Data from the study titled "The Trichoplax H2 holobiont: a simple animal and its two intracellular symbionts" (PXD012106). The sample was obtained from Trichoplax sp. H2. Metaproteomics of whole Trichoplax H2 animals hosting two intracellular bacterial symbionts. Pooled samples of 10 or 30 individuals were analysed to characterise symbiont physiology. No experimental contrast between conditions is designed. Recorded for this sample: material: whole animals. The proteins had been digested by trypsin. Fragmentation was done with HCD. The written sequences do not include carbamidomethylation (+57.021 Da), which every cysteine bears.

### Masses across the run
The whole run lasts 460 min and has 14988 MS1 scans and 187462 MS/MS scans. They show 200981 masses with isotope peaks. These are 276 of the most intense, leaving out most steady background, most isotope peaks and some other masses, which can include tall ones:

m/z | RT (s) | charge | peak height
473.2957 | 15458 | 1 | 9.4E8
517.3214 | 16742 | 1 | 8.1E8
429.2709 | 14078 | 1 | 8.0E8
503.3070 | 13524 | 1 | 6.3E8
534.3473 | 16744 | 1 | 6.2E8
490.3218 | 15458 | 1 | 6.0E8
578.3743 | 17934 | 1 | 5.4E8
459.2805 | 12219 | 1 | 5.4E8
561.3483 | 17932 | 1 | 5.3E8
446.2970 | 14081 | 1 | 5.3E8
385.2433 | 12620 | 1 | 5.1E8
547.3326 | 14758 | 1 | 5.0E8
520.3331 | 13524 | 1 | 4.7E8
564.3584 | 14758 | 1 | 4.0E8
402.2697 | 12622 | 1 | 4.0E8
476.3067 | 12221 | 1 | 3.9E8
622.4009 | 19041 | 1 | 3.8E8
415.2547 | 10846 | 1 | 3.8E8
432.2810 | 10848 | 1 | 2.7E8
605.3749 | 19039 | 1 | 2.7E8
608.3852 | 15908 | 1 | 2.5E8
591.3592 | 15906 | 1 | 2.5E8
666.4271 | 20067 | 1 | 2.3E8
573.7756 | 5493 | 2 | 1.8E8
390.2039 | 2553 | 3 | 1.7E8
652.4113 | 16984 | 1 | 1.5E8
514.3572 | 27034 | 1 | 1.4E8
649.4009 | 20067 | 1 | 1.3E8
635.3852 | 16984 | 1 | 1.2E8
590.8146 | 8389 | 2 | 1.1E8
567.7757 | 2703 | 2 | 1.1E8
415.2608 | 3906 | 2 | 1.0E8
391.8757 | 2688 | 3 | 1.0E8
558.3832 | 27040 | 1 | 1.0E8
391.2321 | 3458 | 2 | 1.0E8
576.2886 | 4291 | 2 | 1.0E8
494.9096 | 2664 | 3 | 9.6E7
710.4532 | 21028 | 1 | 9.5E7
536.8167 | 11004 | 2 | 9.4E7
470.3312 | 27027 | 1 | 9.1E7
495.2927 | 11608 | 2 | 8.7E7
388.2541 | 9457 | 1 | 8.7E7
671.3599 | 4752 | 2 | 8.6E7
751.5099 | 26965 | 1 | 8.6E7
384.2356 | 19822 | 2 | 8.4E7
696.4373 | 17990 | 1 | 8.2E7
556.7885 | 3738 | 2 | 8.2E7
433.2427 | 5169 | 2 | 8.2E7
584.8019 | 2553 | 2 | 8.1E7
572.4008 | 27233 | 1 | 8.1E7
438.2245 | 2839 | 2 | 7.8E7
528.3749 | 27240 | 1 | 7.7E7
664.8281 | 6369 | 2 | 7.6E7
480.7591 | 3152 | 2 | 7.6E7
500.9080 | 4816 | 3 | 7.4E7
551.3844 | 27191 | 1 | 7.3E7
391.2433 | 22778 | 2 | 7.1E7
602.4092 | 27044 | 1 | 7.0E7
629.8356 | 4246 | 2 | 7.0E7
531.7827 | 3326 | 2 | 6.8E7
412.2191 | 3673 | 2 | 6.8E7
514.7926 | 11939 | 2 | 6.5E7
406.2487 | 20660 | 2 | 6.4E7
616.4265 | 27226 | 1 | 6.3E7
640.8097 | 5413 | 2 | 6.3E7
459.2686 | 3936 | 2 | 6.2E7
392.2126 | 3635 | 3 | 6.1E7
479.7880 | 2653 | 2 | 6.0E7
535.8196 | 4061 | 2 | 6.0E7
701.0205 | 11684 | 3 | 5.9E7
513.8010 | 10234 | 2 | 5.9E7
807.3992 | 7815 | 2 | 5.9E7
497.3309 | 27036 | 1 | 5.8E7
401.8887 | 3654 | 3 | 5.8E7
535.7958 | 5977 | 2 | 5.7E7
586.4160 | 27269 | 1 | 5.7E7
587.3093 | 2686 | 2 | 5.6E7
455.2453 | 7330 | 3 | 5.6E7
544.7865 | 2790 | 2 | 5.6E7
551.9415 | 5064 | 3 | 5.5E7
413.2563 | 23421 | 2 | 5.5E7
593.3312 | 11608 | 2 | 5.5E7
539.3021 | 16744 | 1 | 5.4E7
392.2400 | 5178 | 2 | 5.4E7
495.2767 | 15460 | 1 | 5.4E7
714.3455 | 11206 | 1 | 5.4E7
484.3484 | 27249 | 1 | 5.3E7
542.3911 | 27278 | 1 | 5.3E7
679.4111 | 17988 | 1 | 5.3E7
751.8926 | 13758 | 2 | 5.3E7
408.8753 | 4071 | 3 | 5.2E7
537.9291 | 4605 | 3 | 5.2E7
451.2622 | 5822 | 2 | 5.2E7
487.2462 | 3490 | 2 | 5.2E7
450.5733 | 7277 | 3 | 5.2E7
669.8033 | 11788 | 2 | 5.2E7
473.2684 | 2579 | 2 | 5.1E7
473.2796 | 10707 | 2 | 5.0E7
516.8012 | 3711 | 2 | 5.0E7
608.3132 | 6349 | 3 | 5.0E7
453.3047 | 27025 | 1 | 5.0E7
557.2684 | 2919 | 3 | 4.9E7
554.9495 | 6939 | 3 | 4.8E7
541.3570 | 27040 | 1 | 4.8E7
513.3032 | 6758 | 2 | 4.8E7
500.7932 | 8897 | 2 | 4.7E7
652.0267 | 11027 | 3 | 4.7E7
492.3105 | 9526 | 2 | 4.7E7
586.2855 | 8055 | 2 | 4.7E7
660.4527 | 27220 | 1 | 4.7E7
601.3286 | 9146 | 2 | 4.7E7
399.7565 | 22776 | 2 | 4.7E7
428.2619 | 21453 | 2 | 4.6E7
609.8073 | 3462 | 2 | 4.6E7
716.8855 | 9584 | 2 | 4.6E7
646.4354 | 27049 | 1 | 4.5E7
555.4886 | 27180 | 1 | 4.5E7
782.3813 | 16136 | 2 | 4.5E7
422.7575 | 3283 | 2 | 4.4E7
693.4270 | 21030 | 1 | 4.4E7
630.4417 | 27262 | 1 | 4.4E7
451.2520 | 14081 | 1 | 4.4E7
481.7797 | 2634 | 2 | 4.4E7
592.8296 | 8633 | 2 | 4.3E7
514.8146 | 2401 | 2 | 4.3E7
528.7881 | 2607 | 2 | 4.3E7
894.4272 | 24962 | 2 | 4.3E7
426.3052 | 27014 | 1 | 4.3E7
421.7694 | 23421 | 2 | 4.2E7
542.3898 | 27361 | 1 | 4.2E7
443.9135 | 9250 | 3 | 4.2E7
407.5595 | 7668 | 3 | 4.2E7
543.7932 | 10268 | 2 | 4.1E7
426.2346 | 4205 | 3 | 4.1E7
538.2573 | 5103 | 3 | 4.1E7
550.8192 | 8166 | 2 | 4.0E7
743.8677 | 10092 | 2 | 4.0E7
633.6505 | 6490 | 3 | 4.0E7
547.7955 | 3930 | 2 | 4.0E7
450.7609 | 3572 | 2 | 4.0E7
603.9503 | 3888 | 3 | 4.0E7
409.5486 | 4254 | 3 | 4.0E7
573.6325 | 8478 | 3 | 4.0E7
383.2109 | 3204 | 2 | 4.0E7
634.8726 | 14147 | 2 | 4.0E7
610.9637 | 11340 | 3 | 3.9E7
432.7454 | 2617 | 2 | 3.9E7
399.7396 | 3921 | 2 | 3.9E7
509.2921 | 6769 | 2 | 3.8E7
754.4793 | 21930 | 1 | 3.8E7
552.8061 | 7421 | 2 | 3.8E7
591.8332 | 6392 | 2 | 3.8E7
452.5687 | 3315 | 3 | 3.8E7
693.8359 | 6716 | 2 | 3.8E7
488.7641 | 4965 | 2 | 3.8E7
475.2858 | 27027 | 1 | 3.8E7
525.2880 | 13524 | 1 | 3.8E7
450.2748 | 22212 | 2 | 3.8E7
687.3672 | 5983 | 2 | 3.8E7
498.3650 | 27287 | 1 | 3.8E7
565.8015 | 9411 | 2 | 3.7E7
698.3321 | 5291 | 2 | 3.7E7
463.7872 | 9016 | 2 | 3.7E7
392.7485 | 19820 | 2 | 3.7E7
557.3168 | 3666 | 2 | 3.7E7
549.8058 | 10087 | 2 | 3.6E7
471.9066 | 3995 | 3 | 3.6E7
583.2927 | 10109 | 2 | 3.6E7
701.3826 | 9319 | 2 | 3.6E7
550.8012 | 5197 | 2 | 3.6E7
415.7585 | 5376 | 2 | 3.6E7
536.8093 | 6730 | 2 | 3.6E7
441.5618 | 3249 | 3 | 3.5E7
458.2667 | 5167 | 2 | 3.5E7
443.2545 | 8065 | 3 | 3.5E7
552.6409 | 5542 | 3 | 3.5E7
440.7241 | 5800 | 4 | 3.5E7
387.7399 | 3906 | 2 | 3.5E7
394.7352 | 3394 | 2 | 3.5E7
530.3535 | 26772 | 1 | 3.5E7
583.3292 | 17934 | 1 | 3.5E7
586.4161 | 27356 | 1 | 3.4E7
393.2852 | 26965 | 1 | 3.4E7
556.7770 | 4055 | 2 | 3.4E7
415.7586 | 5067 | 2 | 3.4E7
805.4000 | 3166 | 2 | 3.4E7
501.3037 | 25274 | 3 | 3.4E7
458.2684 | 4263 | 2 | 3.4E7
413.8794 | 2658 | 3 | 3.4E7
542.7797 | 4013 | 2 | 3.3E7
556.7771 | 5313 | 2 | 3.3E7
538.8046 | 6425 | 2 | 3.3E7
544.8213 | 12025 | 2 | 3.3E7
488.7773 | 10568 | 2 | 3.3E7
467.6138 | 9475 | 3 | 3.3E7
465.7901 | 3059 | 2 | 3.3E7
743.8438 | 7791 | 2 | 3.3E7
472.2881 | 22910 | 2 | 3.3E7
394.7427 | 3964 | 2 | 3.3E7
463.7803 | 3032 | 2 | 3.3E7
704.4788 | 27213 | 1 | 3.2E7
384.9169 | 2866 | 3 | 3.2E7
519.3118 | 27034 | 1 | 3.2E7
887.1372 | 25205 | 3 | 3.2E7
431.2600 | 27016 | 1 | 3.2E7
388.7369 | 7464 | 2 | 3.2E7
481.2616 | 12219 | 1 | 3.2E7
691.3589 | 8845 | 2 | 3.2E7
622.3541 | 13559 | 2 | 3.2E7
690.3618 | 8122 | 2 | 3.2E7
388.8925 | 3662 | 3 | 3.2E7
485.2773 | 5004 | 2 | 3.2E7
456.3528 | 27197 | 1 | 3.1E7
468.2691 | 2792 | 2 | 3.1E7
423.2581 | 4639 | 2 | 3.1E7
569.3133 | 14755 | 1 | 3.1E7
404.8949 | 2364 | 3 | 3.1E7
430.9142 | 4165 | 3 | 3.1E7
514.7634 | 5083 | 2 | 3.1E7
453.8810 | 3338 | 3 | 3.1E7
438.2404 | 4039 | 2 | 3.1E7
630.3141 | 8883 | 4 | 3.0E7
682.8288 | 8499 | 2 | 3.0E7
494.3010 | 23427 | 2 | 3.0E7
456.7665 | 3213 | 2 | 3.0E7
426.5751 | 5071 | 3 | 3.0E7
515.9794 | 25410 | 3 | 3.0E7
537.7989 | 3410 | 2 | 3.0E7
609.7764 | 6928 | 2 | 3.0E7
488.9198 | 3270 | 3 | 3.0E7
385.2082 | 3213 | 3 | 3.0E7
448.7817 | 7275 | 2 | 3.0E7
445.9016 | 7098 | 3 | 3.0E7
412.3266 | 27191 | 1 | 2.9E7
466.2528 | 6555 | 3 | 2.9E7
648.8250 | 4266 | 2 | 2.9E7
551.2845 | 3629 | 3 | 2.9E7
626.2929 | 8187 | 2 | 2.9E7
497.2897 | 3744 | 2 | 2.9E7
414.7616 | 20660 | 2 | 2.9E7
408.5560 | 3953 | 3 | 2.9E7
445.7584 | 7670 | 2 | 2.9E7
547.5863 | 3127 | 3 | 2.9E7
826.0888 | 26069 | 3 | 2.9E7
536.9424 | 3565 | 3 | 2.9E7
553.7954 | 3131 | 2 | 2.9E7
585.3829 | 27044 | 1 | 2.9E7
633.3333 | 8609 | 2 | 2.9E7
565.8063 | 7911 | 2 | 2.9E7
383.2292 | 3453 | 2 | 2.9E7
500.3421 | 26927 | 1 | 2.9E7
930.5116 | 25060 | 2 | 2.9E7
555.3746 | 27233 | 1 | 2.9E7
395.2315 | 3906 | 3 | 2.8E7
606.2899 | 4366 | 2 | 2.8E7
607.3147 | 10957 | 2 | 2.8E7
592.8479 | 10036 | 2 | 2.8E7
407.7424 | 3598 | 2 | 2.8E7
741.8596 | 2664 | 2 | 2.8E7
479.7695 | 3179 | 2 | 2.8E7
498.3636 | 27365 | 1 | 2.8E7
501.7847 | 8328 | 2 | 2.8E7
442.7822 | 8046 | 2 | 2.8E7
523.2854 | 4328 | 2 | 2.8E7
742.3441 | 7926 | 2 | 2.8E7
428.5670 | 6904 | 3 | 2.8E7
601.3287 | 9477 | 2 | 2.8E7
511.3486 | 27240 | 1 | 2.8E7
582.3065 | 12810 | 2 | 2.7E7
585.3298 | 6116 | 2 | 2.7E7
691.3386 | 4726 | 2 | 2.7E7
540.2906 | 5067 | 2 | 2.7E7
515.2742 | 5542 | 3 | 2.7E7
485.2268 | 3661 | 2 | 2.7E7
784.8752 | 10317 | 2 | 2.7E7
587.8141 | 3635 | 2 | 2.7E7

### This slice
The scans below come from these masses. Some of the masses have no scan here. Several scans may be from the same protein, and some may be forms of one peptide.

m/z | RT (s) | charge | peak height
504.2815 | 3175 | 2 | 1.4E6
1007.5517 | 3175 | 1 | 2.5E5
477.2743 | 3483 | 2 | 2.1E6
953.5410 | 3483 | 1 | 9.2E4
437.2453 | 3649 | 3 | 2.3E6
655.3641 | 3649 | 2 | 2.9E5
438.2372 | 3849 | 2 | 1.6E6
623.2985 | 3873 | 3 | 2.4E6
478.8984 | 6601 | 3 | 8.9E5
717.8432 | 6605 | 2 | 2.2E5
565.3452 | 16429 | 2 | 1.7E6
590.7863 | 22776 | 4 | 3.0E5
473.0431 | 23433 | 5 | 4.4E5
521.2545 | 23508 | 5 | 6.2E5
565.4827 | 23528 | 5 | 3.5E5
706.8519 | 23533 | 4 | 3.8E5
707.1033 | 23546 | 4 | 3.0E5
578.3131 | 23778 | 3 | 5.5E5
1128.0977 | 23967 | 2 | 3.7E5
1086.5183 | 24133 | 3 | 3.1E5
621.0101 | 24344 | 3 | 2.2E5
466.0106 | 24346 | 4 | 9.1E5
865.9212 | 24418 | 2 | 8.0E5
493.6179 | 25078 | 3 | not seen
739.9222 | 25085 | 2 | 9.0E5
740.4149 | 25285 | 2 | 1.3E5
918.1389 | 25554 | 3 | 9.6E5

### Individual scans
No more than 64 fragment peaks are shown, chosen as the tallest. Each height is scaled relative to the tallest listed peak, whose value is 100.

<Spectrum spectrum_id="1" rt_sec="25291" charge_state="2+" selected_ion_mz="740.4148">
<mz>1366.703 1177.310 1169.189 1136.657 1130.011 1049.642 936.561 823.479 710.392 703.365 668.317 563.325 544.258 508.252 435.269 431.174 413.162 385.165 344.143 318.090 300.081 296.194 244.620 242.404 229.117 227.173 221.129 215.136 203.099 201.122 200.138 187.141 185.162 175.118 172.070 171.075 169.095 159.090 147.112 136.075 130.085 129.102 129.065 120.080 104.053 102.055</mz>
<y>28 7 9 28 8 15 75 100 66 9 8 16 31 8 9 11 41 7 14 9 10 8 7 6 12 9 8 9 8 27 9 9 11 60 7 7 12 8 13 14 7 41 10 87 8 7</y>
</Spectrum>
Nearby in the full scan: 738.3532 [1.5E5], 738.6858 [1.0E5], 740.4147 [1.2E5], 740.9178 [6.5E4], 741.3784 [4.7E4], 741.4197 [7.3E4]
Annotated peaks: y1 +R 175.12 | y3 +FL 435.27 | y4 +Q 563.33 | y5 +F 710.39 | y6 +L 823.48 | y7 +L 936.56 | y8 +L 1049.64 | b2 +LN[+0.9840] 229.12 | b3 +D 344.14 | b4 +S 431.17 | b5 +L 544.26 | b4-H2O 413.16 | a2 201.12 | internal LL 227.17 | internal N[+0.9840]DS-H2O 300.08 | internal N[+0.9840]DS 318.09 | imm. F 120.08
Call: LN[+0.9840]DSLLLFQFLR (firm)

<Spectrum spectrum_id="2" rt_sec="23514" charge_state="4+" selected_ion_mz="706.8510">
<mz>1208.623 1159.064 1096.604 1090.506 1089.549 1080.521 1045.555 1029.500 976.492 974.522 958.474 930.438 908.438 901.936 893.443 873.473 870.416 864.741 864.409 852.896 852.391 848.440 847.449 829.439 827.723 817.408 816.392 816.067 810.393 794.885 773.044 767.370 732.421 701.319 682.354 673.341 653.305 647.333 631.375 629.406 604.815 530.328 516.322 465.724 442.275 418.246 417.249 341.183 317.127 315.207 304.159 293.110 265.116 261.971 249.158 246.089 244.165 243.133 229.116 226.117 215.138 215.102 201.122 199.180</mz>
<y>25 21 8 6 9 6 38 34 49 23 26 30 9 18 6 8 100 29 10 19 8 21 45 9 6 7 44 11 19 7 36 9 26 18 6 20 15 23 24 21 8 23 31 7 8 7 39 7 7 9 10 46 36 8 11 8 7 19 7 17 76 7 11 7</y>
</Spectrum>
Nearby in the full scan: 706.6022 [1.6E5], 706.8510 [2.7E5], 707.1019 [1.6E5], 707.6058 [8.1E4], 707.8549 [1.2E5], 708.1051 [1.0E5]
Annotated peaks: y3 +NRK 417.25 | y4 +V 516.32 | y5 +I 629.41 | y5(2+) 315.21 | y7 +ED 873.47 | y8 +T 974.52 | y9 +A 1045.56 | y10 +Y 1208.62 | y10(2+) 604.82 | y11(2+) +H 673.34 | y13(2+) +EN 794.89 | y14(2+) +D 852.39 | y15(2+) +V 901.94 | y16(2+) +L 958.47 | y20(2+) 1159.06 | y20(3+) 773.04 | y21(3+) +E 816.07 | y22(3+) +Y 870.42 | b2 +TL 215.14 | b8 908.44 | internal DI-CO 201.12 | internal VD 215.10 | internal DI 229.12 | internal YE-CO 265.12 | internal YE 293.11 | y14(2+) 13C 852.90
Call: TLYESADKLVDENHYATEDIVNRK isolated at M+1 (firm)

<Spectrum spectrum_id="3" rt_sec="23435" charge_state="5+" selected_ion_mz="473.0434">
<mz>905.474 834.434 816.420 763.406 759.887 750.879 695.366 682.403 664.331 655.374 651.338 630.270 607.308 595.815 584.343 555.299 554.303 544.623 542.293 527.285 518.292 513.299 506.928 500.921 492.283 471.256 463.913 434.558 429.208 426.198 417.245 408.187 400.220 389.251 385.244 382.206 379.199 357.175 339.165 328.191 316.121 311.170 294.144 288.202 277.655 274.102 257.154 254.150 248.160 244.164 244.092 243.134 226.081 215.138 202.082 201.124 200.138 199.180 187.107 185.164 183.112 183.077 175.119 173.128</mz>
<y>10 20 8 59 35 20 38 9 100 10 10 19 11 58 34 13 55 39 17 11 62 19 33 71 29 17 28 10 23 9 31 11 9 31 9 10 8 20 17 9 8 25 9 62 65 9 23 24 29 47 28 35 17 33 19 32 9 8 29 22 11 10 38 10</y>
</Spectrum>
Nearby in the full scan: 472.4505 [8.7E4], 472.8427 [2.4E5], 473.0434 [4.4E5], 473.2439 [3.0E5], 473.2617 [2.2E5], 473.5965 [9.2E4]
Annotated peaks: y1 +R 175.12 | y2 +I 288.20 | y3 +E 417.25 | y4 +H 554.30 | y4(2+) 277.66 | y5 +K 682.40 | y8(2+) +EEL 527.29 | y9(2+) +H 595.82 | y11(2+) +AQ 695.37 | y11(3+) 463.91 | y12(2+) +E 759.89 | y12(3+) 506.93 | y13(2+) +L 816.42 | y13(3+) 544.62 | b2 +EN 244.09 | b3 +I 357.18 | b6 +SAD 630.27 | y3-NH3 400.22 | y10-NH3(2+) 651.34 | y12-H2O(2+) 750.88 | b2-H2O 226.08 | b3-H2O 339.17 | b4-H2O 426.20 | internal IS-CO 173.13 | internal IS-H2O 183.11 | internal IS 201.12 | internal LE-CO 215.14 | internal LE 243.13 | internal SAD 274.10
Call: ENISADVLEAQHEELKHEIR isolated at M+1 (firm)

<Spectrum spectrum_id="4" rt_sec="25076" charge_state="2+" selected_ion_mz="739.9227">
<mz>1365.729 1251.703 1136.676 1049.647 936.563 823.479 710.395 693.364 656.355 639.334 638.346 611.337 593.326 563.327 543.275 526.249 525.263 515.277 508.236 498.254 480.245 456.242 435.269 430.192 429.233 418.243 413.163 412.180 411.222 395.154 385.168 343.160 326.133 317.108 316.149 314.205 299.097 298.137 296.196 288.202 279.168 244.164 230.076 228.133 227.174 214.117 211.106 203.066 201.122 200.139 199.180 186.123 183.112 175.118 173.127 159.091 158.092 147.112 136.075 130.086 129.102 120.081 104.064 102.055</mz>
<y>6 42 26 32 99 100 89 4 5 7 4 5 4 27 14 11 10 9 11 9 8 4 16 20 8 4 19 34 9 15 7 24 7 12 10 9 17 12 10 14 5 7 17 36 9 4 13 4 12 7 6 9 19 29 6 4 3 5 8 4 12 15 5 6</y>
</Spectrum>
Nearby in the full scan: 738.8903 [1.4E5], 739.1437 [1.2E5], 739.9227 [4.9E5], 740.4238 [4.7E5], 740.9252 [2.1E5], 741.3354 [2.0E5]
Against scan 1, this peptide measures about 0.98 Da lighter. The peaks in common include scan 1's y1, y3, y4, y5, y6, y7 and y8. Shifted by that mass: that scan's b2 to 228.13, b3 to 343.16, b4 to 430.19, b5 to 543.28.
Annotated peaks: y1 +R 175.12 | y2 +L 288.20 | y3 +F 435.27 | y4 +Q 563.33 | y5 +F 710.40 | y6 +L 823.48 | y7 +L 936.56 | y8 +L 1049.65 | y9 +S 1136.68 | y10 +D 1251.70 | b2 +LN 228.13 | b3 +D 343.16 | b4 +S 430.19 | b5 +L 543.28 | b6 +L 656.36 | y1-NH3 158.09 | y3-NH3 418.24 | y5-NH3 693.36 | b2-NH3 211.11 | b3-NH3 326.13 | b4-H2O 412.18 | b4-NH3 413.16 | b5-H2O 525.26 | b5-NH3 526.25 | b6-H2O 638.35 | b6-NH3 639.33 | a2 200.14 | a5 515.28 | internal SL-CO 173.13 | internal SL-H2O 183.11 | internal LL-CO 199.18 | internal SL 201.12 | internal DS 203.07 | internal LL 227.17 | internal ND 230.08 | internal SLL-H2O 296.20 | internal DSL-H2O 298.14 | internal NDS-H2O 299.10 | internal SLL 314.21 | internal DSL 316.15 | internal NDS 317.11 | internal DSLL 429.23 | imm. F 120.08
Call: LNDSLLLFQFLR (firm)

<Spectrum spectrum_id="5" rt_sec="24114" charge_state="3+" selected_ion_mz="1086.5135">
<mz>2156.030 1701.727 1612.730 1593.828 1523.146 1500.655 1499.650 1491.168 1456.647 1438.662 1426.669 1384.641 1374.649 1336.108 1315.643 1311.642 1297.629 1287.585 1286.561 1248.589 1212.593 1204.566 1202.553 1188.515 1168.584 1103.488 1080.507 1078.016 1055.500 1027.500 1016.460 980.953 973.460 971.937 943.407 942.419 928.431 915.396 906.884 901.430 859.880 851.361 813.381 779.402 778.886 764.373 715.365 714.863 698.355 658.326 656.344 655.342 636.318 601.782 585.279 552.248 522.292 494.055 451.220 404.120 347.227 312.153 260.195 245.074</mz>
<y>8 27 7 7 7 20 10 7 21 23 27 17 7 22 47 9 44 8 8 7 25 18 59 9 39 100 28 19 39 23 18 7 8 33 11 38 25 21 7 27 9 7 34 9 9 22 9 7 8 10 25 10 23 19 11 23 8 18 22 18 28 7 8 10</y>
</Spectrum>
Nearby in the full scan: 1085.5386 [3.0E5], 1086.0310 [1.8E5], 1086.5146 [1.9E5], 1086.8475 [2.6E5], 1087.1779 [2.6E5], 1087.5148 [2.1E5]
Annotated peaks: y2 +IK 260.20 | y3 +S 347.23 | y6 +SSD 636.32 | y7 +Q 764.37 | y8 +H 901.43 | y8(2+) 451.22 | y9 +D 1016.46 | y10 +S 1103.49 | y10(2+) 552.25 | y11 +V 1202.55 | y11(2+) 601.78 | y12 +L 1315.64 | y12(2+) 658.33 | y13(2+) +L 714.86 | y14(2+) +Q 778.89 | y17(2+) +ECD 980.95 | b5 585.28 | b6 +L 698.36 | b7 +D 813.38 | b8 +E 942.42 | b9 +L 1055.50 | b10 +L 1168.58 | b11 +E 1297.63 | b12 +E 1426.67 | b14 +CD 1701.73 | b14(2+) 851.36 | b15(2+) +Q 915.40 | b16(2+) +L 971.94 | b18(2+) +LV 1078.02 | b26(2+) 1499.65 | b15-NH3(2+) 906.88 | b26-NH3(2+) 1491.17 | prec-H2O(3+) 1080.51 | internal DE 245.07 | internal CDQ 404.12 | y13(2+) 13C 715.37
Call: ARNENLDELLEECDQLLVSDHQSSDSIK (firm)

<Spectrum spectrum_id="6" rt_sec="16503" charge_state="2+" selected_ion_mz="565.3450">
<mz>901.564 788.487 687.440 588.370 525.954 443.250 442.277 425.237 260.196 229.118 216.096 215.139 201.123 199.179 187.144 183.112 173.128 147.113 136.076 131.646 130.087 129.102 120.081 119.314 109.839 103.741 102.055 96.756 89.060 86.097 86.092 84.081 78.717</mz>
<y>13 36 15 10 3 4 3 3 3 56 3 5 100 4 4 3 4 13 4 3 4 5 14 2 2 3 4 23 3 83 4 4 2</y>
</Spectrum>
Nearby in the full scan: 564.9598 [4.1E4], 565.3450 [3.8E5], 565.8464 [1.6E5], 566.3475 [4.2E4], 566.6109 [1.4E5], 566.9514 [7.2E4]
Annotated peaks: y1 +K 147.11 | y2 +I 260.20 | y5 +QSL 588.37 | y6 +V 687.44 | y7 +T 788.49 | y8 +L 901.56 | b2 +DL 229.12 | b4 +LT 443.25 | y1-H2O 129.10 | y1-NH3 130.09 | b4-H2O 425.24 | a2 201.12 | internal LT-CO 187.14 | internal LT 215.14 | internal QS 216.10 | imm. K-NH3 84.08 | imm. L/I 86.10
Call: DLLTVQSLIK (firm)

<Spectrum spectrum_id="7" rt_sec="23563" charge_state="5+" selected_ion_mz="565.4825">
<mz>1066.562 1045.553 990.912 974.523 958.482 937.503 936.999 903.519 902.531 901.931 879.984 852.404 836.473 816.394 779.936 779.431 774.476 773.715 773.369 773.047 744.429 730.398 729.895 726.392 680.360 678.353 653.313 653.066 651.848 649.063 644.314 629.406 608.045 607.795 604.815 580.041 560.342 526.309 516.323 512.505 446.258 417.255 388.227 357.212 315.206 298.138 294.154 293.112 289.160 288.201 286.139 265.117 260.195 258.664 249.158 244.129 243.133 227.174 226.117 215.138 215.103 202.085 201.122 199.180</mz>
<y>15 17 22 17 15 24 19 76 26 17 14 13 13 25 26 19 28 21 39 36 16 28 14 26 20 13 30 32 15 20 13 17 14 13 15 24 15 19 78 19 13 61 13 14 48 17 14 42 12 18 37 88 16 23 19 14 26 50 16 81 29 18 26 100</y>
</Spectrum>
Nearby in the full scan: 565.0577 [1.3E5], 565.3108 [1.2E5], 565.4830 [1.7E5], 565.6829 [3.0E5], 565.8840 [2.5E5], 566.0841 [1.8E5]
Annotated peaks: y3 +NRK 417.26 | y4 +V 516.32 | y4(2+) 258.66 | y5 +I 629.41 | y5(2+) 315.21 | y6 +D 744.43 | y8 +TE 974.52 | y9 +A 1045.55 | y10(2+) +Y 604.82 | y14(2+) 852.40 | y15(2+) +V 901.93 | y16(2+) +L 958.48 | y20(3+) 773.05 | b2 +TL 215.14 | internal DKL 357.21
Call: TLYESADKLVDENHYATEDIVNRK (firm)

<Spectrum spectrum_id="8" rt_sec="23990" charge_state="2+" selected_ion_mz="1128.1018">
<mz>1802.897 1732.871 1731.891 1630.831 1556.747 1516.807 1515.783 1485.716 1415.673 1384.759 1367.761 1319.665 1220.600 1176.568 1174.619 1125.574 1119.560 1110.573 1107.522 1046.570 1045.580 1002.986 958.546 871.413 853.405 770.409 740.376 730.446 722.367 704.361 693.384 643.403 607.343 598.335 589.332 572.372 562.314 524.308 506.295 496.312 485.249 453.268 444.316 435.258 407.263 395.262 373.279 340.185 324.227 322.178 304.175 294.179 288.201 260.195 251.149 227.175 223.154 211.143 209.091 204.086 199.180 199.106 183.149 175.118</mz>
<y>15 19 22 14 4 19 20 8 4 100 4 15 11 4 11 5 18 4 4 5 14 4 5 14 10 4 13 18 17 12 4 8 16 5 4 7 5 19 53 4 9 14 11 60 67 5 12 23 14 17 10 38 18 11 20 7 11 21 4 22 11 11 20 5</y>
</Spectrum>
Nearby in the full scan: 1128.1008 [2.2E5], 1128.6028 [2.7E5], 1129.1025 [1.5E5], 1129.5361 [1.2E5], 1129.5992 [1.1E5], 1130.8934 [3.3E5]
Annotated peaks: y2 +IK 260.20 | y3 +L 373.28 | y4 +A 444.32 | y5 +Q 572.37 | y6 +A 643.40 | y7 +S 730.45 | y9 +LD 958.55 | y10 +S 1045.58 | y11 +E 1174.62 | y13 +PI 1384.76 | y14 +M 1515.78 | y15 +D 1630.83 | y16 +T 1731.89 | y17 +A 1802.90 | b3 +EPL 340.19 | b4 +L 453.27 | b5 +A 524.31 | b7 +TD 740.38 | b8 +M 871.41 | b2-H2O 209.09 | b3-H2O 322.18 | b4-H2O 435.26 | b5-H2O 506.30 | b6-H2O 607.34 | b7-H2O 722.37 | b8-H2O 853.41 | a2 199.11 | a5 496.31 | prec-NH3(2+) 1119.56 | internal PL-CO 183.15 | internal LL-CO 199.18 | internal PL 211.14 | internal LL 227.18 | internal PLL 324.23 | internal PLLA 395.26
Call: EPLLATDMPIESLDSAQALIK (good)

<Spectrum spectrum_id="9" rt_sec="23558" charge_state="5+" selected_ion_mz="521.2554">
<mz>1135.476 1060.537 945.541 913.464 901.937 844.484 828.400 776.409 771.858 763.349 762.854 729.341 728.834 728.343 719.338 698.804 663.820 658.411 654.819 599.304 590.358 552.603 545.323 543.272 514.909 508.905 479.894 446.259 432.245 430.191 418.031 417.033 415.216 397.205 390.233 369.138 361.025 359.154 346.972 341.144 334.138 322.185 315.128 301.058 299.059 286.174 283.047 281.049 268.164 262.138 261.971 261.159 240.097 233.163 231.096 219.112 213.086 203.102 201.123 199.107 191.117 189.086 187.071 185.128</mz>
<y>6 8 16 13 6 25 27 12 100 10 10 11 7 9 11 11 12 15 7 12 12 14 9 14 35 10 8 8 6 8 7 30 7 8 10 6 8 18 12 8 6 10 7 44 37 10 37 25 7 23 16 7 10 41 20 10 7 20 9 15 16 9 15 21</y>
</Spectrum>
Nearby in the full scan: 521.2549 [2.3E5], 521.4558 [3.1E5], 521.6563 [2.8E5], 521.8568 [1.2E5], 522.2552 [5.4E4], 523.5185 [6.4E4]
Annotated peaks: y2 +DK 262.14 | y3 +K 390.23 | y5 +SI 590.36 | y7 +AD 776.41 | y8 +H 913.46 | y10(2+) +HF 599.30 | y11(2+) +E 663.82 | y12(2+) +E 728.34 | y13(3+) +S 514.91 | y14(2+) +I 828.40 | y14(3+) 552.60 | y15(2+) +F 901.94 | b2 +AI 185.13 | b3 +T 286.17 | b4 +E 415.22 | b5 +Q 543.27 | b7 +AD 729.34 | b10 +AFI 1060.54 | b14(2+) 771.86 | y11-H2O(2+) 654.82 | y12-H2O(2+) 719.34 | b3-H2O 268.16 | b4-H2O 397.21 | b14-H2O(2+) 762.85 | b14-NH3(2+) 763.35 | internal AD 187.07 | internal AF-CO 191.12 | internal IS 201.12 | internal TE-CO 203.10 | internal TE-H2O 213.09 | internal AF 219.11 | internal TE 231.10 | internal FI-CO 233.16 | internal FI 261.16 | internal QAD 315.13 | internal DAF 334.14 | internal TEQ-H2O 341.14 | internal TEQ 359.15 | internal TEQA 430.19
Call: AITEQADAFISEEHFHADSIKDK (firm)

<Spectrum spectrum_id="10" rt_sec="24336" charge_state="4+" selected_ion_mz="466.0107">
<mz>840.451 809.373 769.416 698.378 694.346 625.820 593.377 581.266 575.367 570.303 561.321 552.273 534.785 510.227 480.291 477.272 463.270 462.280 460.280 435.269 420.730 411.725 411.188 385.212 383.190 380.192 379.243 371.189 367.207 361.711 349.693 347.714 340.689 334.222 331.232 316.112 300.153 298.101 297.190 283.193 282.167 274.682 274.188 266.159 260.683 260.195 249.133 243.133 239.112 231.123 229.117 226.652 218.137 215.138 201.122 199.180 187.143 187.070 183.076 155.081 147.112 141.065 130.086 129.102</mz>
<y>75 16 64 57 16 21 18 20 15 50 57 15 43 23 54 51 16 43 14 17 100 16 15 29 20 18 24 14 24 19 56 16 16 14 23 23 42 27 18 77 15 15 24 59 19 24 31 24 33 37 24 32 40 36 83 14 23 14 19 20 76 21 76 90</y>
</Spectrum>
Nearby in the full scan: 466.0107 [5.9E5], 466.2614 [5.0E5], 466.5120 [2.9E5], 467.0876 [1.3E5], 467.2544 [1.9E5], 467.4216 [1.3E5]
Annotated peaks: y1 +K 147.11 | y2 +L 260.20 | y3 +A 331.23 | y5 +TE 561.32 | y6 +H 698.38 | y6(2+) 349.69 | y7 +A 769.42 | y7(2+) 385.21 | y8 +A 840.45 | y8(2+) 420.73 | y9(2+) +I 477.27 | y10(2+) +D 534.79 | y11(2+) +A 570.30 | b2 +KH 266.16 | b3 +T 367.21 | b4 +L 480.29 | b5 +L 593.38 | b5(2+) 297.19 | b6(2+) +E 361.71 | y1-H2O 129.10 | y1-NH3 130.09 | y6-H2O(2+) 340.69 | y8-H2O(2+) 411.73 | y12-H2O(2+) 625.82 | b2-NH3 249.13 | b4-H2O 462.28 | b5-H2O 575.37 | internal AD 187.07 | internal TL-CO 187.14 | internal DI-CO 201.12 | internal TL 215.14 | internal DI 229.12 | internal HT 239.11 | internal LE 243.13 | internal EAD-H2O 298.10 | internal ADI 300.15 | internal EAD 316.11 | internal ADIA 371.19
Call: KHTLLEADIAAHTEALK (firm)

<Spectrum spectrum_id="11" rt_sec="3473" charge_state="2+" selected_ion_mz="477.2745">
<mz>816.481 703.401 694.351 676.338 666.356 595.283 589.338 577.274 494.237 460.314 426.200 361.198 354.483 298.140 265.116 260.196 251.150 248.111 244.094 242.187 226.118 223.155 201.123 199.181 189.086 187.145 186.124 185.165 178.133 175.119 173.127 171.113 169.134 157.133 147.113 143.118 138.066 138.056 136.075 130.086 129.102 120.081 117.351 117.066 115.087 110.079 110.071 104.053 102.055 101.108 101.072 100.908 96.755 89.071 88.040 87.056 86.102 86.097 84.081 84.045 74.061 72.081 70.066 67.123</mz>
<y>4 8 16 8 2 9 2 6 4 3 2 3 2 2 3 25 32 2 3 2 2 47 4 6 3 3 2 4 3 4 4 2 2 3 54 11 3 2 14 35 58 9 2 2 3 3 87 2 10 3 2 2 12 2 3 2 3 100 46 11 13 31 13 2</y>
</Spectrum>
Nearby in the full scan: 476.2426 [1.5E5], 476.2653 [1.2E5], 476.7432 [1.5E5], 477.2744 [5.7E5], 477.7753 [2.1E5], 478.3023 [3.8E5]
Annotated peaks: y1 +K 147.11 | y2 +L 260.20 | y4 +TV 460.31 | y6 +QD 703.40 | y7 +I 816.48 | b2 +HI 251.15 | b4 +QD 494.24 | b5 +T 595.28 | b6 +V 694.35 | y1-H2O 129.10 | y1-NH3 130.09 | y2-H2O 242.19 | b3-H2O 361.20 | b5-H2O 577.27 | b6-H2O 676.34 | a2 223.16 | a6 666.36 | internal TV-CO 173.13 | internal TV 201.12 | internal QD 244.09 | imm. V 72.08 | imm. T 74.06 | imm. Q-NH3 84.05 | imm. K-NH3 84.08 | imm. L/I 86.10 | imm. D 88.04 | imm. Q 101.07 | imm. K 101.11 | imm. H 110.07
Call: HIQDTVLK (firm)

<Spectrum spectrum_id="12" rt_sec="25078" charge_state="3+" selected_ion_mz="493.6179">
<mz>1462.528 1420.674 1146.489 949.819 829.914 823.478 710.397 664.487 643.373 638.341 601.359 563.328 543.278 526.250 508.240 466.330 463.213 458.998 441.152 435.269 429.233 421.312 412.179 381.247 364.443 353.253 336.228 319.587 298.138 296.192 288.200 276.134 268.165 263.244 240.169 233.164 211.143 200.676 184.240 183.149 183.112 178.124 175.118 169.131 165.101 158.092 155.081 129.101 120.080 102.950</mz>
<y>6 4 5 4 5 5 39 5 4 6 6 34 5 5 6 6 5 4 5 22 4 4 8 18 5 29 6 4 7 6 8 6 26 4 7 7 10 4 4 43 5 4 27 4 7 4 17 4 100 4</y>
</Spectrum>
The same neutral mass as scan 4, at another charge and at about the same time. Shared peaks include that scan's b5, y1, y2, y3, y4, y5 and y6.
Annotated peaks: y1 +R 175.12 | y2 +L 288.20 | y3 +F 435.27 | y4 +Q 563.33 | y5 +F 710.40 | y6 +L 823.48 | b5 543.28 | y1-NH3 158.09 | b4-H2O 412.18 | b5-NH3 526.25 | b6-H2O 638.34 | internal FQ 276.13 | internal DSLL 429.23 | imm. F 120.08
Call: LNDSLLLFQFLR (firm)

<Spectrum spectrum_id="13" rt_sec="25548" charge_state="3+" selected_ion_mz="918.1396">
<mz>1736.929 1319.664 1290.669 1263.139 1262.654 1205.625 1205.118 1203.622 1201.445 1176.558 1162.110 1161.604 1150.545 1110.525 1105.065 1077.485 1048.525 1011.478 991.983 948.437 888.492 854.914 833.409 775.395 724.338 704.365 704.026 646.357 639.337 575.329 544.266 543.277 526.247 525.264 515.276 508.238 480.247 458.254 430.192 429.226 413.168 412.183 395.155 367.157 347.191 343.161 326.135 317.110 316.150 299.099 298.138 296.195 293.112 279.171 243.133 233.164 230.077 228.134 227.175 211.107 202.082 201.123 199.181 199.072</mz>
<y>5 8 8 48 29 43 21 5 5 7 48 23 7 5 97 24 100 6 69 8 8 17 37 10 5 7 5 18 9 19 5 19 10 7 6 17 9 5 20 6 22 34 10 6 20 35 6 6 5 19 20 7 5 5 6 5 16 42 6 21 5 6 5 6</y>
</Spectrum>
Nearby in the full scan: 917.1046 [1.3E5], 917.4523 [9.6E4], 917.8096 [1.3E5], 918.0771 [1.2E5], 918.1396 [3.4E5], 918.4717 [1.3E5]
Annotated peaks: y4 575.33 | y5 +E 704.37 | y6 +E 833.41 | y7 +D 948.44 | y8 +E 1077.49 | y9 +V 1176.56 | y11(2+) +RD 724.34 | y15(2+) 991.98 | y16(2+) +L 1048.53 | y17(2+) +L 1105.07 | y18(2+) +L 1161.60 | y19(2+) +S 1205.12 | y20(2+) +D 1262.65 | y21(2+) +N 1319.66 | b2 +LN 228.13 | b3 +D 343.16 | b4 +S 430.19 | b5 +L 543.28 | b2-NH3 211.11 | b3-NH3 326.14 | b4-H2O 412.18 | b4-NH3 413.17 | b5-H2O 525.26 | b5-NH3 526.25 | b6-NH3 639.34 | internal LL-CO 199.18 | internal SL 201.12 | internal ND-CO 202.08 | internal LL 227.18 | internal ND 230.08 | internal DSL-H2O 298.14 | internal NDS-H2O 299.10 | internal DSL 316.15 | internal NDS 317.11 | y18(2+) 13C 1162.11 | y19(2+) 13C 1205.63
Call: LNDSLLLFQFLRDVEDEETWIR isolated at M+1 (firm)

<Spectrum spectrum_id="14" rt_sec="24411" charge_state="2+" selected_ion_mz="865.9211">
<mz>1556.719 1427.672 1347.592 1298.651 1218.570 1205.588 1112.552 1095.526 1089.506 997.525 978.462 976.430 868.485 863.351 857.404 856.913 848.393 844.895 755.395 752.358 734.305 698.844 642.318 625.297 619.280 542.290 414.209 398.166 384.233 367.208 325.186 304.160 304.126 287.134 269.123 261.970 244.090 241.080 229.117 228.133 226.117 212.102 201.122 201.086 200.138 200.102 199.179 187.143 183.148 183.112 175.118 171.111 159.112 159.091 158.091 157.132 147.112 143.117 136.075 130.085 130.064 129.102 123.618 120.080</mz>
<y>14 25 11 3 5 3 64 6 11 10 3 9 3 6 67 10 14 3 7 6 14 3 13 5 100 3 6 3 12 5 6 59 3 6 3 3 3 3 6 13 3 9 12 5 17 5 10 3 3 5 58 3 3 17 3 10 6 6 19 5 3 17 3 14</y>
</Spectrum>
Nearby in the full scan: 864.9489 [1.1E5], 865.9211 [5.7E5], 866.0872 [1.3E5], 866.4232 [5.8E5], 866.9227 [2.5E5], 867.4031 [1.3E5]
Annotated peaks: y1 +R 175.12 | y2 +E 304.16 | y4 +WE 619.28 | y5 +D 734.31 | y6 +E 863.35 | y7 +L 976.43 | y8 +L 1089.51 | y9 +E 1218.57 | y10 +E 1347.59 | y11(2+) +R 752.36 | b2 +NL 228.13 | b3 +R 384.23 | b5 +EE 642.32 | b6 +L 755.40 | b7 +L 868.49 | b8 +E 997.53 | b9 +D 1112.55 | b11 +WE 1427.67 | b12 +E 1556.72 | y1-NH3 158.09 | y2-NH3 287.13 | b3-NH3 367.21 | b5-NH3 625.30 | b9-NH3 1095.53 | a2 200.14 | prec-H2O(2+) 856.91 | prec-NH3(2+) 857.40 | imm. W 159.09
Call: NLREELLEDWEER (firm)

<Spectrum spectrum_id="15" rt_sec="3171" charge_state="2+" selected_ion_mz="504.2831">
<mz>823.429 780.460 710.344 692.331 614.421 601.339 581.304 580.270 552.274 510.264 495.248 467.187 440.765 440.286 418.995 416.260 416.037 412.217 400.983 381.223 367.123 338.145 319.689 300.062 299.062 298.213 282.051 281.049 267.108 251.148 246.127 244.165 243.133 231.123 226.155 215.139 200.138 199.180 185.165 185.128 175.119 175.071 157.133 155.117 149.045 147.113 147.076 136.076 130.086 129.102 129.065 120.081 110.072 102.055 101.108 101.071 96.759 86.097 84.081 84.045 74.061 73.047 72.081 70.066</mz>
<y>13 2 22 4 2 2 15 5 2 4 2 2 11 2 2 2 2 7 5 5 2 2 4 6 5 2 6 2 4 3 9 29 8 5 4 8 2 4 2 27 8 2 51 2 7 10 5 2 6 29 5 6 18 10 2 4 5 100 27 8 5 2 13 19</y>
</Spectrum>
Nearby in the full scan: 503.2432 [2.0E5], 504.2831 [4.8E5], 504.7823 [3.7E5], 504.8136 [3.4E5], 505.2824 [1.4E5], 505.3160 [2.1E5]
Annotated peaks: y1 +K 147.11 | y2 +P 244.17 | y3 +H 381.22 | y4 +E 510.26 | y5 +A 581.30 | y6 +E 710.34 | y7 +I 823.43 | y7(2+) 412.22 | b2 +AL 185.13 | b3 +I 298.21 | y1-H2O 129.10 | y1-NH3 130.09 | y2-H2O 226.16 | y6-H2O 692.33 | a2 157.13 | internal IE-CO 215.14 | internal IE 243.13 | internal EH 267.11 | internal AEH 338.15 | internal EAEH 467.19 | imm. P 70.07 | imm. E-H2O 84.05 | imm. K-NH3 84.08 | imm. L/I 86.10 | imm. K 101.11 | imm. E 102.06 | imm. H 110.07
Call: ALIEAEHPK (good)

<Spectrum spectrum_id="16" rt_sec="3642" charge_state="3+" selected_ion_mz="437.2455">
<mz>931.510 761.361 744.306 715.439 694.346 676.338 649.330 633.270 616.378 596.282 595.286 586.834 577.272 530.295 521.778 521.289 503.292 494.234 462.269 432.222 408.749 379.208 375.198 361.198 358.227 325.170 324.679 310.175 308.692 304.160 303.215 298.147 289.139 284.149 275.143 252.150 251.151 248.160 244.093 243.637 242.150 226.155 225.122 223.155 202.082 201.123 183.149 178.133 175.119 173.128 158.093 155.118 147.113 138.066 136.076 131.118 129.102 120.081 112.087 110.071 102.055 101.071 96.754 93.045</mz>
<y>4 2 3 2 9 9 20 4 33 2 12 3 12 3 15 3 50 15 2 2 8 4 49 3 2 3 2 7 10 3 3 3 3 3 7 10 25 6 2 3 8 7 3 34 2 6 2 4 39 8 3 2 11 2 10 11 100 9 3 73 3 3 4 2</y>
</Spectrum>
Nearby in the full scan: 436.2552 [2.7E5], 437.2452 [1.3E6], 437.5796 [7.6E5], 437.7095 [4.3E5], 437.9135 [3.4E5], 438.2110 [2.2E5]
Compared with scan 11, the neutral mass is about 356.18 Da heavier. The peaks in common include scan 11's b2, b4, b5 and b6. Shifted by that mass: that scan's y1 to 503.29 (y4 here), y2 to 616.38 (y5 here).
Annotated peaks: y1 +R 175.12 | y2 +E 304.16 | y3 +A 375.20 | y4 +K 503.29 | y4(2+) 252.15 | y5 +L 616.38 | y5(2+) 308.69 | y6 +V 715.44 | y6(2+) 358.23 | y7(2+) +T 408.75 | y8 +D 931.51 | y9(2+) +Q 530.30 | y10(2+) +I 586.83 | b2 +HI 251.15 | b3 +Q 379.21 | b4 +D 494.23 | b5 +T 595.29 | b5(2+) 298.15 | b6 +V 694.35 | y1-NH3 158.09 | y4-NH3(2+) 243.64 | y9-H2O(2+) 521.29 | y9-NH3(2+) 521.78 | b3-H2O 361.20 | b5-H2O 577.27 | b5-H2O(2+) 289.14 | b6-H2O 676.34 | a2 223.16 | internal TV-CO 173.13 | internal TV 201.12 | internal IQ 242.15 | internal QD 244.09 | imm. Q 101.07 | imm. E 102.06 | imm. H 110.07 | imm. R-NH3 112.09
Call: HIQDTVLKAER (firm)

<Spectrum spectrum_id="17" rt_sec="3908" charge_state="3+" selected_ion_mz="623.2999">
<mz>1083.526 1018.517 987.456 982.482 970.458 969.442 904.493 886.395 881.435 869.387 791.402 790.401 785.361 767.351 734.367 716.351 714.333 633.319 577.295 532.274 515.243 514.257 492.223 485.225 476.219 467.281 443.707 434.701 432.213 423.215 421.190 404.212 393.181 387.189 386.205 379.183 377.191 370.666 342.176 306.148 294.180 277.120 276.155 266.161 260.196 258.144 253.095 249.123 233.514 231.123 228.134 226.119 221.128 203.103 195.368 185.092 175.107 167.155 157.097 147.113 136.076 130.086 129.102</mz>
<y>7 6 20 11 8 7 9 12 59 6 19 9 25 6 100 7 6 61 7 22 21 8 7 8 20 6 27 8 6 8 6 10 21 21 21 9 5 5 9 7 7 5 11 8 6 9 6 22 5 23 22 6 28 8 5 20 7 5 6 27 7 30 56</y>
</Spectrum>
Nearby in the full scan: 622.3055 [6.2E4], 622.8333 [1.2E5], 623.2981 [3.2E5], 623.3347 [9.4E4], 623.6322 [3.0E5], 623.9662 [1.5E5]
Annotated peaks: y1 +K 147.11 | y2 +E 276.16 | y3 +Q 404.21 | y4 +Q 532.27 | y5 +T 633.32 | y6 +T 734.37 | y7 +F 881.44 | y8 +T 982.48 | y9 +T 1083.53 | b2 +KH 266.16 | b6 785.36 | b6(2+) 393.18 | b7 +T 886.40 | b7(2+) 443.71 | b8 +T 987.46 | y1-H2O 129.10 | y1-NH3 130.09 | y2-H2O 258.14 | y3-H2O 386.21 | y3-NH3 387.19 | y4-H2O 514.26 | y4-NH3 515.24 | y6-H2O 716.35 | y7-H2O(2+) 432.21 | b3-H2O 377.19 | b4-NH3 492.22 | b6-H2O 767.35 | b7-NH3 869.39 | b7-H2O(2+) 434.70 | b8-H2O 969.44 | b8-H2O(2+) 485.23 | internal TT-CO 175.11 | internal TT-H2O 185.09 | internal TT 203.10 | internal TF-CO 221.13 | internal TF 249.12 | internal FE 277.12
Call: KHENFETTFTTQQEK (firm)

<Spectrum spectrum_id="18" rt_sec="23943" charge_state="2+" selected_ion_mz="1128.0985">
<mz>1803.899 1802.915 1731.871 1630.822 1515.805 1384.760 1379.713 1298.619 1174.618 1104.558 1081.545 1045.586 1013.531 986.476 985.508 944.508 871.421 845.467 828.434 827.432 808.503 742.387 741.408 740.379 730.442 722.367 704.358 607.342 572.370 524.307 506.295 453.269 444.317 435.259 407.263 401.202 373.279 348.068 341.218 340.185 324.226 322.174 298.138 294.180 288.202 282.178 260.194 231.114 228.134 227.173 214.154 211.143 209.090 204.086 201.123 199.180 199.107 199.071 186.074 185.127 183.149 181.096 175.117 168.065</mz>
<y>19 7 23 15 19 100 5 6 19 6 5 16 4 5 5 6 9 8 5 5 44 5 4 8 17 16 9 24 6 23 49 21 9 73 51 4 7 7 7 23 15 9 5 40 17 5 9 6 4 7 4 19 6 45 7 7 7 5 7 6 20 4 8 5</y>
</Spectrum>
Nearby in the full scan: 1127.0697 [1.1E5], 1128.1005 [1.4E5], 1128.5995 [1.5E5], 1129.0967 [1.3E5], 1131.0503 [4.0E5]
Same precursor as scan 8. Shared peaks include that scan's y7, y10, y11, y13, y14, y15, y16 and y17.
Annotated peaks: y2 +IK 260.19 | y3 +L 373.28 | y4 +A 444.32 | y5 +Q 572.37 | y7 +SA 730.44 | y8 +D 845.47 | y10 +SL 1045.59 | y11 +E 1174.62 | y13 +PI 1384.76 | y14 +M 1515.81 | y15 +D 1630.82 | y16 +T 1731.87 | y17 +A 1802.92 | b3 +EPL 340.19 | b4 +L 453.27 | b5 +A 524.31 | b7 +TD 740.38 | b8 +M 871.42 | b10 +PI 1081.55 | y8-NH3 828.43 | b2-H2O 209.09 | b3-H2O 322.17 | b4-H2O 435.26 | b5-H2O 506.30 | b6-H2O 607.34 | b7-H2O 722.37 | a2 199.11 | internal PL-CO 183.15 | internal LA 185.13 | internal LL-CO 199.18 | internal SL 201.12 | internal PL 211.14 | internal LL 227.17 | internal PLL 324.23 | internal LATD 401.20
Call: EPLLATDMPIESLDSAQALIK (firm)

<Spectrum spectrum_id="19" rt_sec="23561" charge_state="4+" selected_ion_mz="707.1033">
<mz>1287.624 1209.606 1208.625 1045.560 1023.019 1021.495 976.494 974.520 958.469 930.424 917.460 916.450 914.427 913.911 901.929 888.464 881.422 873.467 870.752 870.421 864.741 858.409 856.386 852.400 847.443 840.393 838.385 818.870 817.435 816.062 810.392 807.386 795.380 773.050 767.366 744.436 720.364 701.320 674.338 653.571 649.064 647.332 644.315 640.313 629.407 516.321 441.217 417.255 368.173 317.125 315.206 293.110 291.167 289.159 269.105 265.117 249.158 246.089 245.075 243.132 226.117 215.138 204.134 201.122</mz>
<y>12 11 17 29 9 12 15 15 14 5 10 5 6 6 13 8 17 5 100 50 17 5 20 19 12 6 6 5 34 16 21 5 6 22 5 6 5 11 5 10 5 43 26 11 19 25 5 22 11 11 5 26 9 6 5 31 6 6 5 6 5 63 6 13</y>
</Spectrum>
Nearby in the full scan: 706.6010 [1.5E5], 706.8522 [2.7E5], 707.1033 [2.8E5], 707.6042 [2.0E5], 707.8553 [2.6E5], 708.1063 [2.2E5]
Annotated peaks: y3 +NRK 417.26 | y4 +V 516.32 | y5 +I 629.41 | y5(2+) 315.21 | y6 +D 744.44 | y7 +E 873.47 | y8 +T 974.52 | y9 +A 1045.56 | y10 +Y 1208.63 | y14(2+) 852.40 | y15(2+) +V 901.93 | y16(2+) +L 958.47 | y18(3+) +DK 720.36 | y20(3+) +SA 773.05 | y21(3+) +E 816.06 | y22(3+) +Y 870.42 | b2 +TL 215.14 | y22(3+) 13C 870.75
Call: TLYESADKLVDENHYATEDIVNRK isolated at M+2 (firm)

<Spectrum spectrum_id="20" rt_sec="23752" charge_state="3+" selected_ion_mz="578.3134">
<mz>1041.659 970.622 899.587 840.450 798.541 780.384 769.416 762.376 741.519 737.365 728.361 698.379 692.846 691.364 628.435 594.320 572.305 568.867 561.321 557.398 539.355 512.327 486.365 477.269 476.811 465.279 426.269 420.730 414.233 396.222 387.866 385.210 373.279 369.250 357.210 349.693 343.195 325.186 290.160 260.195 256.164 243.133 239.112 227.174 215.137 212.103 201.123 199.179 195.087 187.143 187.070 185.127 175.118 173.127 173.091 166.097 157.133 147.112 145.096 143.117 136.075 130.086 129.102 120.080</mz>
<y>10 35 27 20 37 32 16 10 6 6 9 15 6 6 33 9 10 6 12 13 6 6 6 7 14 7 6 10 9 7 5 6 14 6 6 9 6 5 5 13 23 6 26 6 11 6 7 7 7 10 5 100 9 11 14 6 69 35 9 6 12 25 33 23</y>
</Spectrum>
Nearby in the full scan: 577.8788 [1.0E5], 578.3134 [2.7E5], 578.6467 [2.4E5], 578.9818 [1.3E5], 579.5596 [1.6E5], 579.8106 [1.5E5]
Compared with scan 10, the neutral mass is about 128.10 Da lighter. Recurring here: that scan's y5, y6, y6(2+), y7, y7(2+), y8, y8(2+) and y9(2+). Moved by the same mass: scan 10's b3 to 239.11 (b2 here), b5 to 465.28 (b4 here).
Annotated peaks: y1 +K 147.11 | y2 +L 260.20 | y5 +TEA 561.32 | y6 +H 698.38 | y6(2+) 349.69 | y7 +A 769.42 | y7(2+) 385.21 | y8 +A 840.45 | y8(2+) 420.73 | y9(2+) +I 477.27 | y13(2+) 691.36 | b2 +HT 239.11 | b4 +LL 465.28 | b5 +E 594.32 | b7 +AD 780.38 | b14(2+) 737.37 | y1-H2O 129.10 | y1-NH3 130.09 | b7-H2O 762.38 | b13-H2O(2+) 692.85 | b14-H2O(2+) 728.36 | prec-H2O(3+) 572.31 | internal IAA 256.16
Call: HTLLEADIAAHTEALK (firm)

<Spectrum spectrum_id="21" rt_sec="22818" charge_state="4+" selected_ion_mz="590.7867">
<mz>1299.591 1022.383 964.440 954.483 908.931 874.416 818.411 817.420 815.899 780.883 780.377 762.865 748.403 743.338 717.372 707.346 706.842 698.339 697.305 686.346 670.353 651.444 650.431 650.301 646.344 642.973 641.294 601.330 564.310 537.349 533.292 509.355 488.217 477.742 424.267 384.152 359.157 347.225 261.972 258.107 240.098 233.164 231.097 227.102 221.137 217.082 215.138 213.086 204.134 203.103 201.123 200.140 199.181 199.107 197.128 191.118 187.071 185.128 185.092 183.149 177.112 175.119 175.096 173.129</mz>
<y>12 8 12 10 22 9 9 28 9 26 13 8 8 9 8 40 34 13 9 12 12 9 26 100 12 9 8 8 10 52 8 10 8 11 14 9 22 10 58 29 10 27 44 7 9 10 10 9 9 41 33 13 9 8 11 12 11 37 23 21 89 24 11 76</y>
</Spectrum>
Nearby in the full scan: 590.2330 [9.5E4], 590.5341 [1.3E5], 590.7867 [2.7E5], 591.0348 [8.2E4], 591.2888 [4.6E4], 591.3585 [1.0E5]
Annotated peaks: y3 +SIK 347.23 | y5 +AD 533.29 | y6 +H 670.35 | y7 +F 817.42 | y8 +H 954.48 | y8(2+) 477.74 | y11 +SEE 1299.59 | y11(2+) 650.30 | y12(2+) +I 706.84 | y13(2+) +F 780.38 | y14(2+) +A 815.90 | y16(2+) +AD 908.93 | b2 +AI 185.13 | y11-H2O(2+) 641.29 | y12-NH3(2+) 698.34 | y17-NH3(2+) 964.44 | internal ADA 258.11 | internal TEQ 359.16 | y12(2+) 13C 707.35 | y13(2+) 13C 780.88
Call: AITEQADAFISEEHFHADSIK isolated at M+1 (firm)

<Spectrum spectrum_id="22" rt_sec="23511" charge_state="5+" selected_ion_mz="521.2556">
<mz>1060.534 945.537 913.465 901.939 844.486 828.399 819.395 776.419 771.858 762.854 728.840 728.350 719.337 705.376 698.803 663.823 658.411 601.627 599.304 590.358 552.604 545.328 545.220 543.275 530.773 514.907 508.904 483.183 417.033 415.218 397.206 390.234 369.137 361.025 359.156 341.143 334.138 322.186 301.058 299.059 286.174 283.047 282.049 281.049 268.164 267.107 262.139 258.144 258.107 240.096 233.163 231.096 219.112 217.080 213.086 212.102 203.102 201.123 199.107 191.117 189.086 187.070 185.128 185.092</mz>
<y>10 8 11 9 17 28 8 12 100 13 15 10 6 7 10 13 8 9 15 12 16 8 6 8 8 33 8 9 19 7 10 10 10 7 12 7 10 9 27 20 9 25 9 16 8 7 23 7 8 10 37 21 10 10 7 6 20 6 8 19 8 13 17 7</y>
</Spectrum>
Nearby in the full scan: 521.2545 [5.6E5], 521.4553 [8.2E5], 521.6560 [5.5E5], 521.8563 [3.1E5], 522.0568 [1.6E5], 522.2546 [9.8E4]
The same precursor as scan 9. Shared peaks include that scan's y8, y10(2+), y11(2+), y12(2+), y13(3+), y14(2+), y14(3+) and y15(2+).
Annotated peaks: y2 +DK 262.14 | y3 +K 390.23 | y5 +SI 590.36 | y6 +D 705.38 | y7 +A 776.42 | y8 +H 913.47 | y9(2+) +F 530.77 | y10(2+) +H 599.30 | y11(2+) +E 663.82 | y12(2+) +E 728.35 | y13(3+) +S 514.91 | y14(2+) +I 828.40 | y14(3+) 552.60 | y15(2+) +F 901.94 | y15(3+) 601.63 | b2 +AI 185.13 | b3 +T 286.17 | b4 +E 415.22 | b5 +Q 543.28 | b10 1060.53 | b14(2+) 771.86 | y12-H2O(2+) 719.34 | b3-H2O 268.16 | b4-H2O 397.21 | b14-H2O(2+) 762.85 | internal AD 187.07 | internal SE-CO 189.09 | internal AF-CO 191.12 | internal IS 201.12 | internal TE-CO 203.10 | internal TE-H2O 213.09 | internal SE 217.08 | internal AF 219.11 | internal TE 231.10 | internal EQ-H2O 240.10 | internal EQ 258.11 | internal EH 267.11 | internal DAF 334.14 | internal TEQ-H2O 341.14 | internal TEQ 359.16 | internal SEEH 483.18
Call: AITEQADAFISEEHFHADSIKDK (firm)

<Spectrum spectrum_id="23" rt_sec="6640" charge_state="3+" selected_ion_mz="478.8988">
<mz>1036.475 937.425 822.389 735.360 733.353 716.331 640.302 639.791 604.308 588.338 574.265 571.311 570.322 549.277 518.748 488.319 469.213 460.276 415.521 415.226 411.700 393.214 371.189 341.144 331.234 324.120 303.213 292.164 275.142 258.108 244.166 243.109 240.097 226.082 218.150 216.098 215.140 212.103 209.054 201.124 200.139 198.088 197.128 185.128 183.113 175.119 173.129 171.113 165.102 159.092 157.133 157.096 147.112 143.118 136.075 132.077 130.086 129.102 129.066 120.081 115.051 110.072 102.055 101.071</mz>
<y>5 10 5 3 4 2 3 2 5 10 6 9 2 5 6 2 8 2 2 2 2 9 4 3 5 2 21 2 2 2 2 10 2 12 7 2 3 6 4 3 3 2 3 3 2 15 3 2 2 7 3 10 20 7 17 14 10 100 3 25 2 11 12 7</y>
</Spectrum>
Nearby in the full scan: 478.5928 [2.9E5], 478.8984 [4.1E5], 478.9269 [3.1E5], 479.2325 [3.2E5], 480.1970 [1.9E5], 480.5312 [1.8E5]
Annotated peaks: y1 +R 175.12 | y2 +K 303.21 | y4 +MD 549.28 | y4(2+) 275.14 | y5 +W 735.36 | y6 +S 822.39 | y6(2+) 411.70 | y7 +D 937.43 | y7(2+) 469.21 | y8 +V 1036.48 | y8(2+) 518.75 | y10(2+) +NQ 639.79 | b2 +GV 157.10 | y9-NH3(2+) 574.27 | a2 129.10 | internal NQ 243.11 | imm. Q 101.07 | imm. W 159.09
Call: GVNQVDSWMDKR (firm)
Probably mixed in: KYTPNELQELAK, charge 3, m/z 478.59; its peaks: y1 147.11 | y2 218.15 | b2 292.16 | y3 331.23 | b3 393.21 | y4 460.28 | y5 588.34 | b5 604.31 | b6 733.35

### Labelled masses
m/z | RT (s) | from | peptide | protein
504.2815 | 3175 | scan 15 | ALIEAEHPK | SH3 domain-containing protein (B3S6I6)
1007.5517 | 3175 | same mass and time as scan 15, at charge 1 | ALIEAEHPK | SH3 domain-containing protein (B3S6I6)
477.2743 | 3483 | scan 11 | HIQDTVLK | SH3 domain-containing protein (B3S6I6)
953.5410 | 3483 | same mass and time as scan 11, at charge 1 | HIQDTVLK | SH3 domain-containing protein (B3S6I6)
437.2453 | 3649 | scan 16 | HIQDTVLKAER | SH3 domain-containing protein (B3S6I6)
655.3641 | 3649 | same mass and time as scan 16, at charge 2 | HIQDTVLKAER | SH3 domain-containing protein (B3S6I6)
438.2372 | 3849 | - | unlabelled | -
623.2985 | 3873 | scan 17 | KHENFETTFTTQQEK | SH3 domain-containing protein (B3S6I6)
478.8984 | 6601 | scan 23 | GVNQVDSWMDKR | SH3 domain-containing protein (B3S6I6)
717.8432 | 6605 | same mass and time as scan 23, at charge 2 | GVNQVDSWMDKR | SH3 domain-containing protein (B3S6I6)
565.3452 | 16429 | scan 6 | DLLTVQSLIK | SH3 domain-containing protein (B3S6I6)
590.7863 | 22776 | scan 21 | AITEQADAFISEEHFHADSIK isolated at M+1 | SH3 domain-containing protein (B3S6I6)
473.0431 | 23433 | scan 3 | ENISADVLEAQHEELKHEIR isolated at M+1 | SH3 domain-containing protein (B3S6I6)
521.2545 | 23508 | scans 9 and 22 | AITEQADAFISEEHFHADSIKDK | SH3 domain-containing protein (B3S6I6)
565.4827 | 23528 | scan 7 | TLYESADKLVDENHYATEDIVNRK | SH3 domain-containing protein (B3S6I6)
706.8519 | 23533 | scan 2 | TLYESADKLVDENHYATEDIVNRK isolated at M+1 | SH3 domain-containing protein (B3S6I6)
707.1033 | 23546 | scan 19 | TLYESADKLVDENHYATEDIVNRK isolated at M+2 | SH3 domain-containing protein (B3S6I6)
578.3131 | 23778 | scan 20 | HTLLEADIAAHTEALK | SH3 domain-containing protein (B3S6I6)
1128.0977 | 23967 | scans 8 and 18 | EPLLATDMPIESLDSAQALIK | SH3 domain-containing protein (B3S6I6)
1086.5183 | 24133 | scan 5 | ARNENLDELLEECDQLLVSDHQSSDSIK | SH3 domain-containing protein (B3S6I6)
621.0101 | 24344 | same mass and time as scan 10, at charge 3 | KHTLLEADIAAHTEALK | SH3 domain-containing protein (B3S6I6)
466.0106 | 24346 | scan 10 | KHTLLEADIAAHTEALK | SH3 domain-containing protein (B3S6I6)
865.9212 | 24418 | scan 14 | NLREELLEDWEER | SH3 domain-containing protein (B3S6I6)
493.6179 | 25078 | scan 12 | LNDSLLLFQFLR | SH3 domain-containing protein (B3S6I6)
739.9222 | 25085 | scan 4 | LNDSLLLFQFLR | SH3 domain-containing protein (B3S6I6)
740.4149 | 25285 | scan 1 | LN[+0.9840]DSLLLFQFLR | SH3 domain-containing protein (B3S6I6)
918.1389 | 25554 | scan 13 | LNDSLLLFQFLRDVEDEETWIR isolated at M+1 | SH3 domain-containing protein (B3S6I6)

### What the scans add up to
- Scans 1, 2, 3, 4, 5, 6, 7, 8, 9, 10, 11, 12, 13, 14, 15, 16, 17, 18, 19, 20, 21, 22 and 23: 17 peptides of SH3 domain-containing protein (TRIADDRAFT_59818, B3S6I6, Trichoplax adhaerens). These scans cover residues 394-441, 457-469, 485-532, 535-558, 564-574, 647-655, 729-768, 790-811 and 825-834 of its 2413 residues.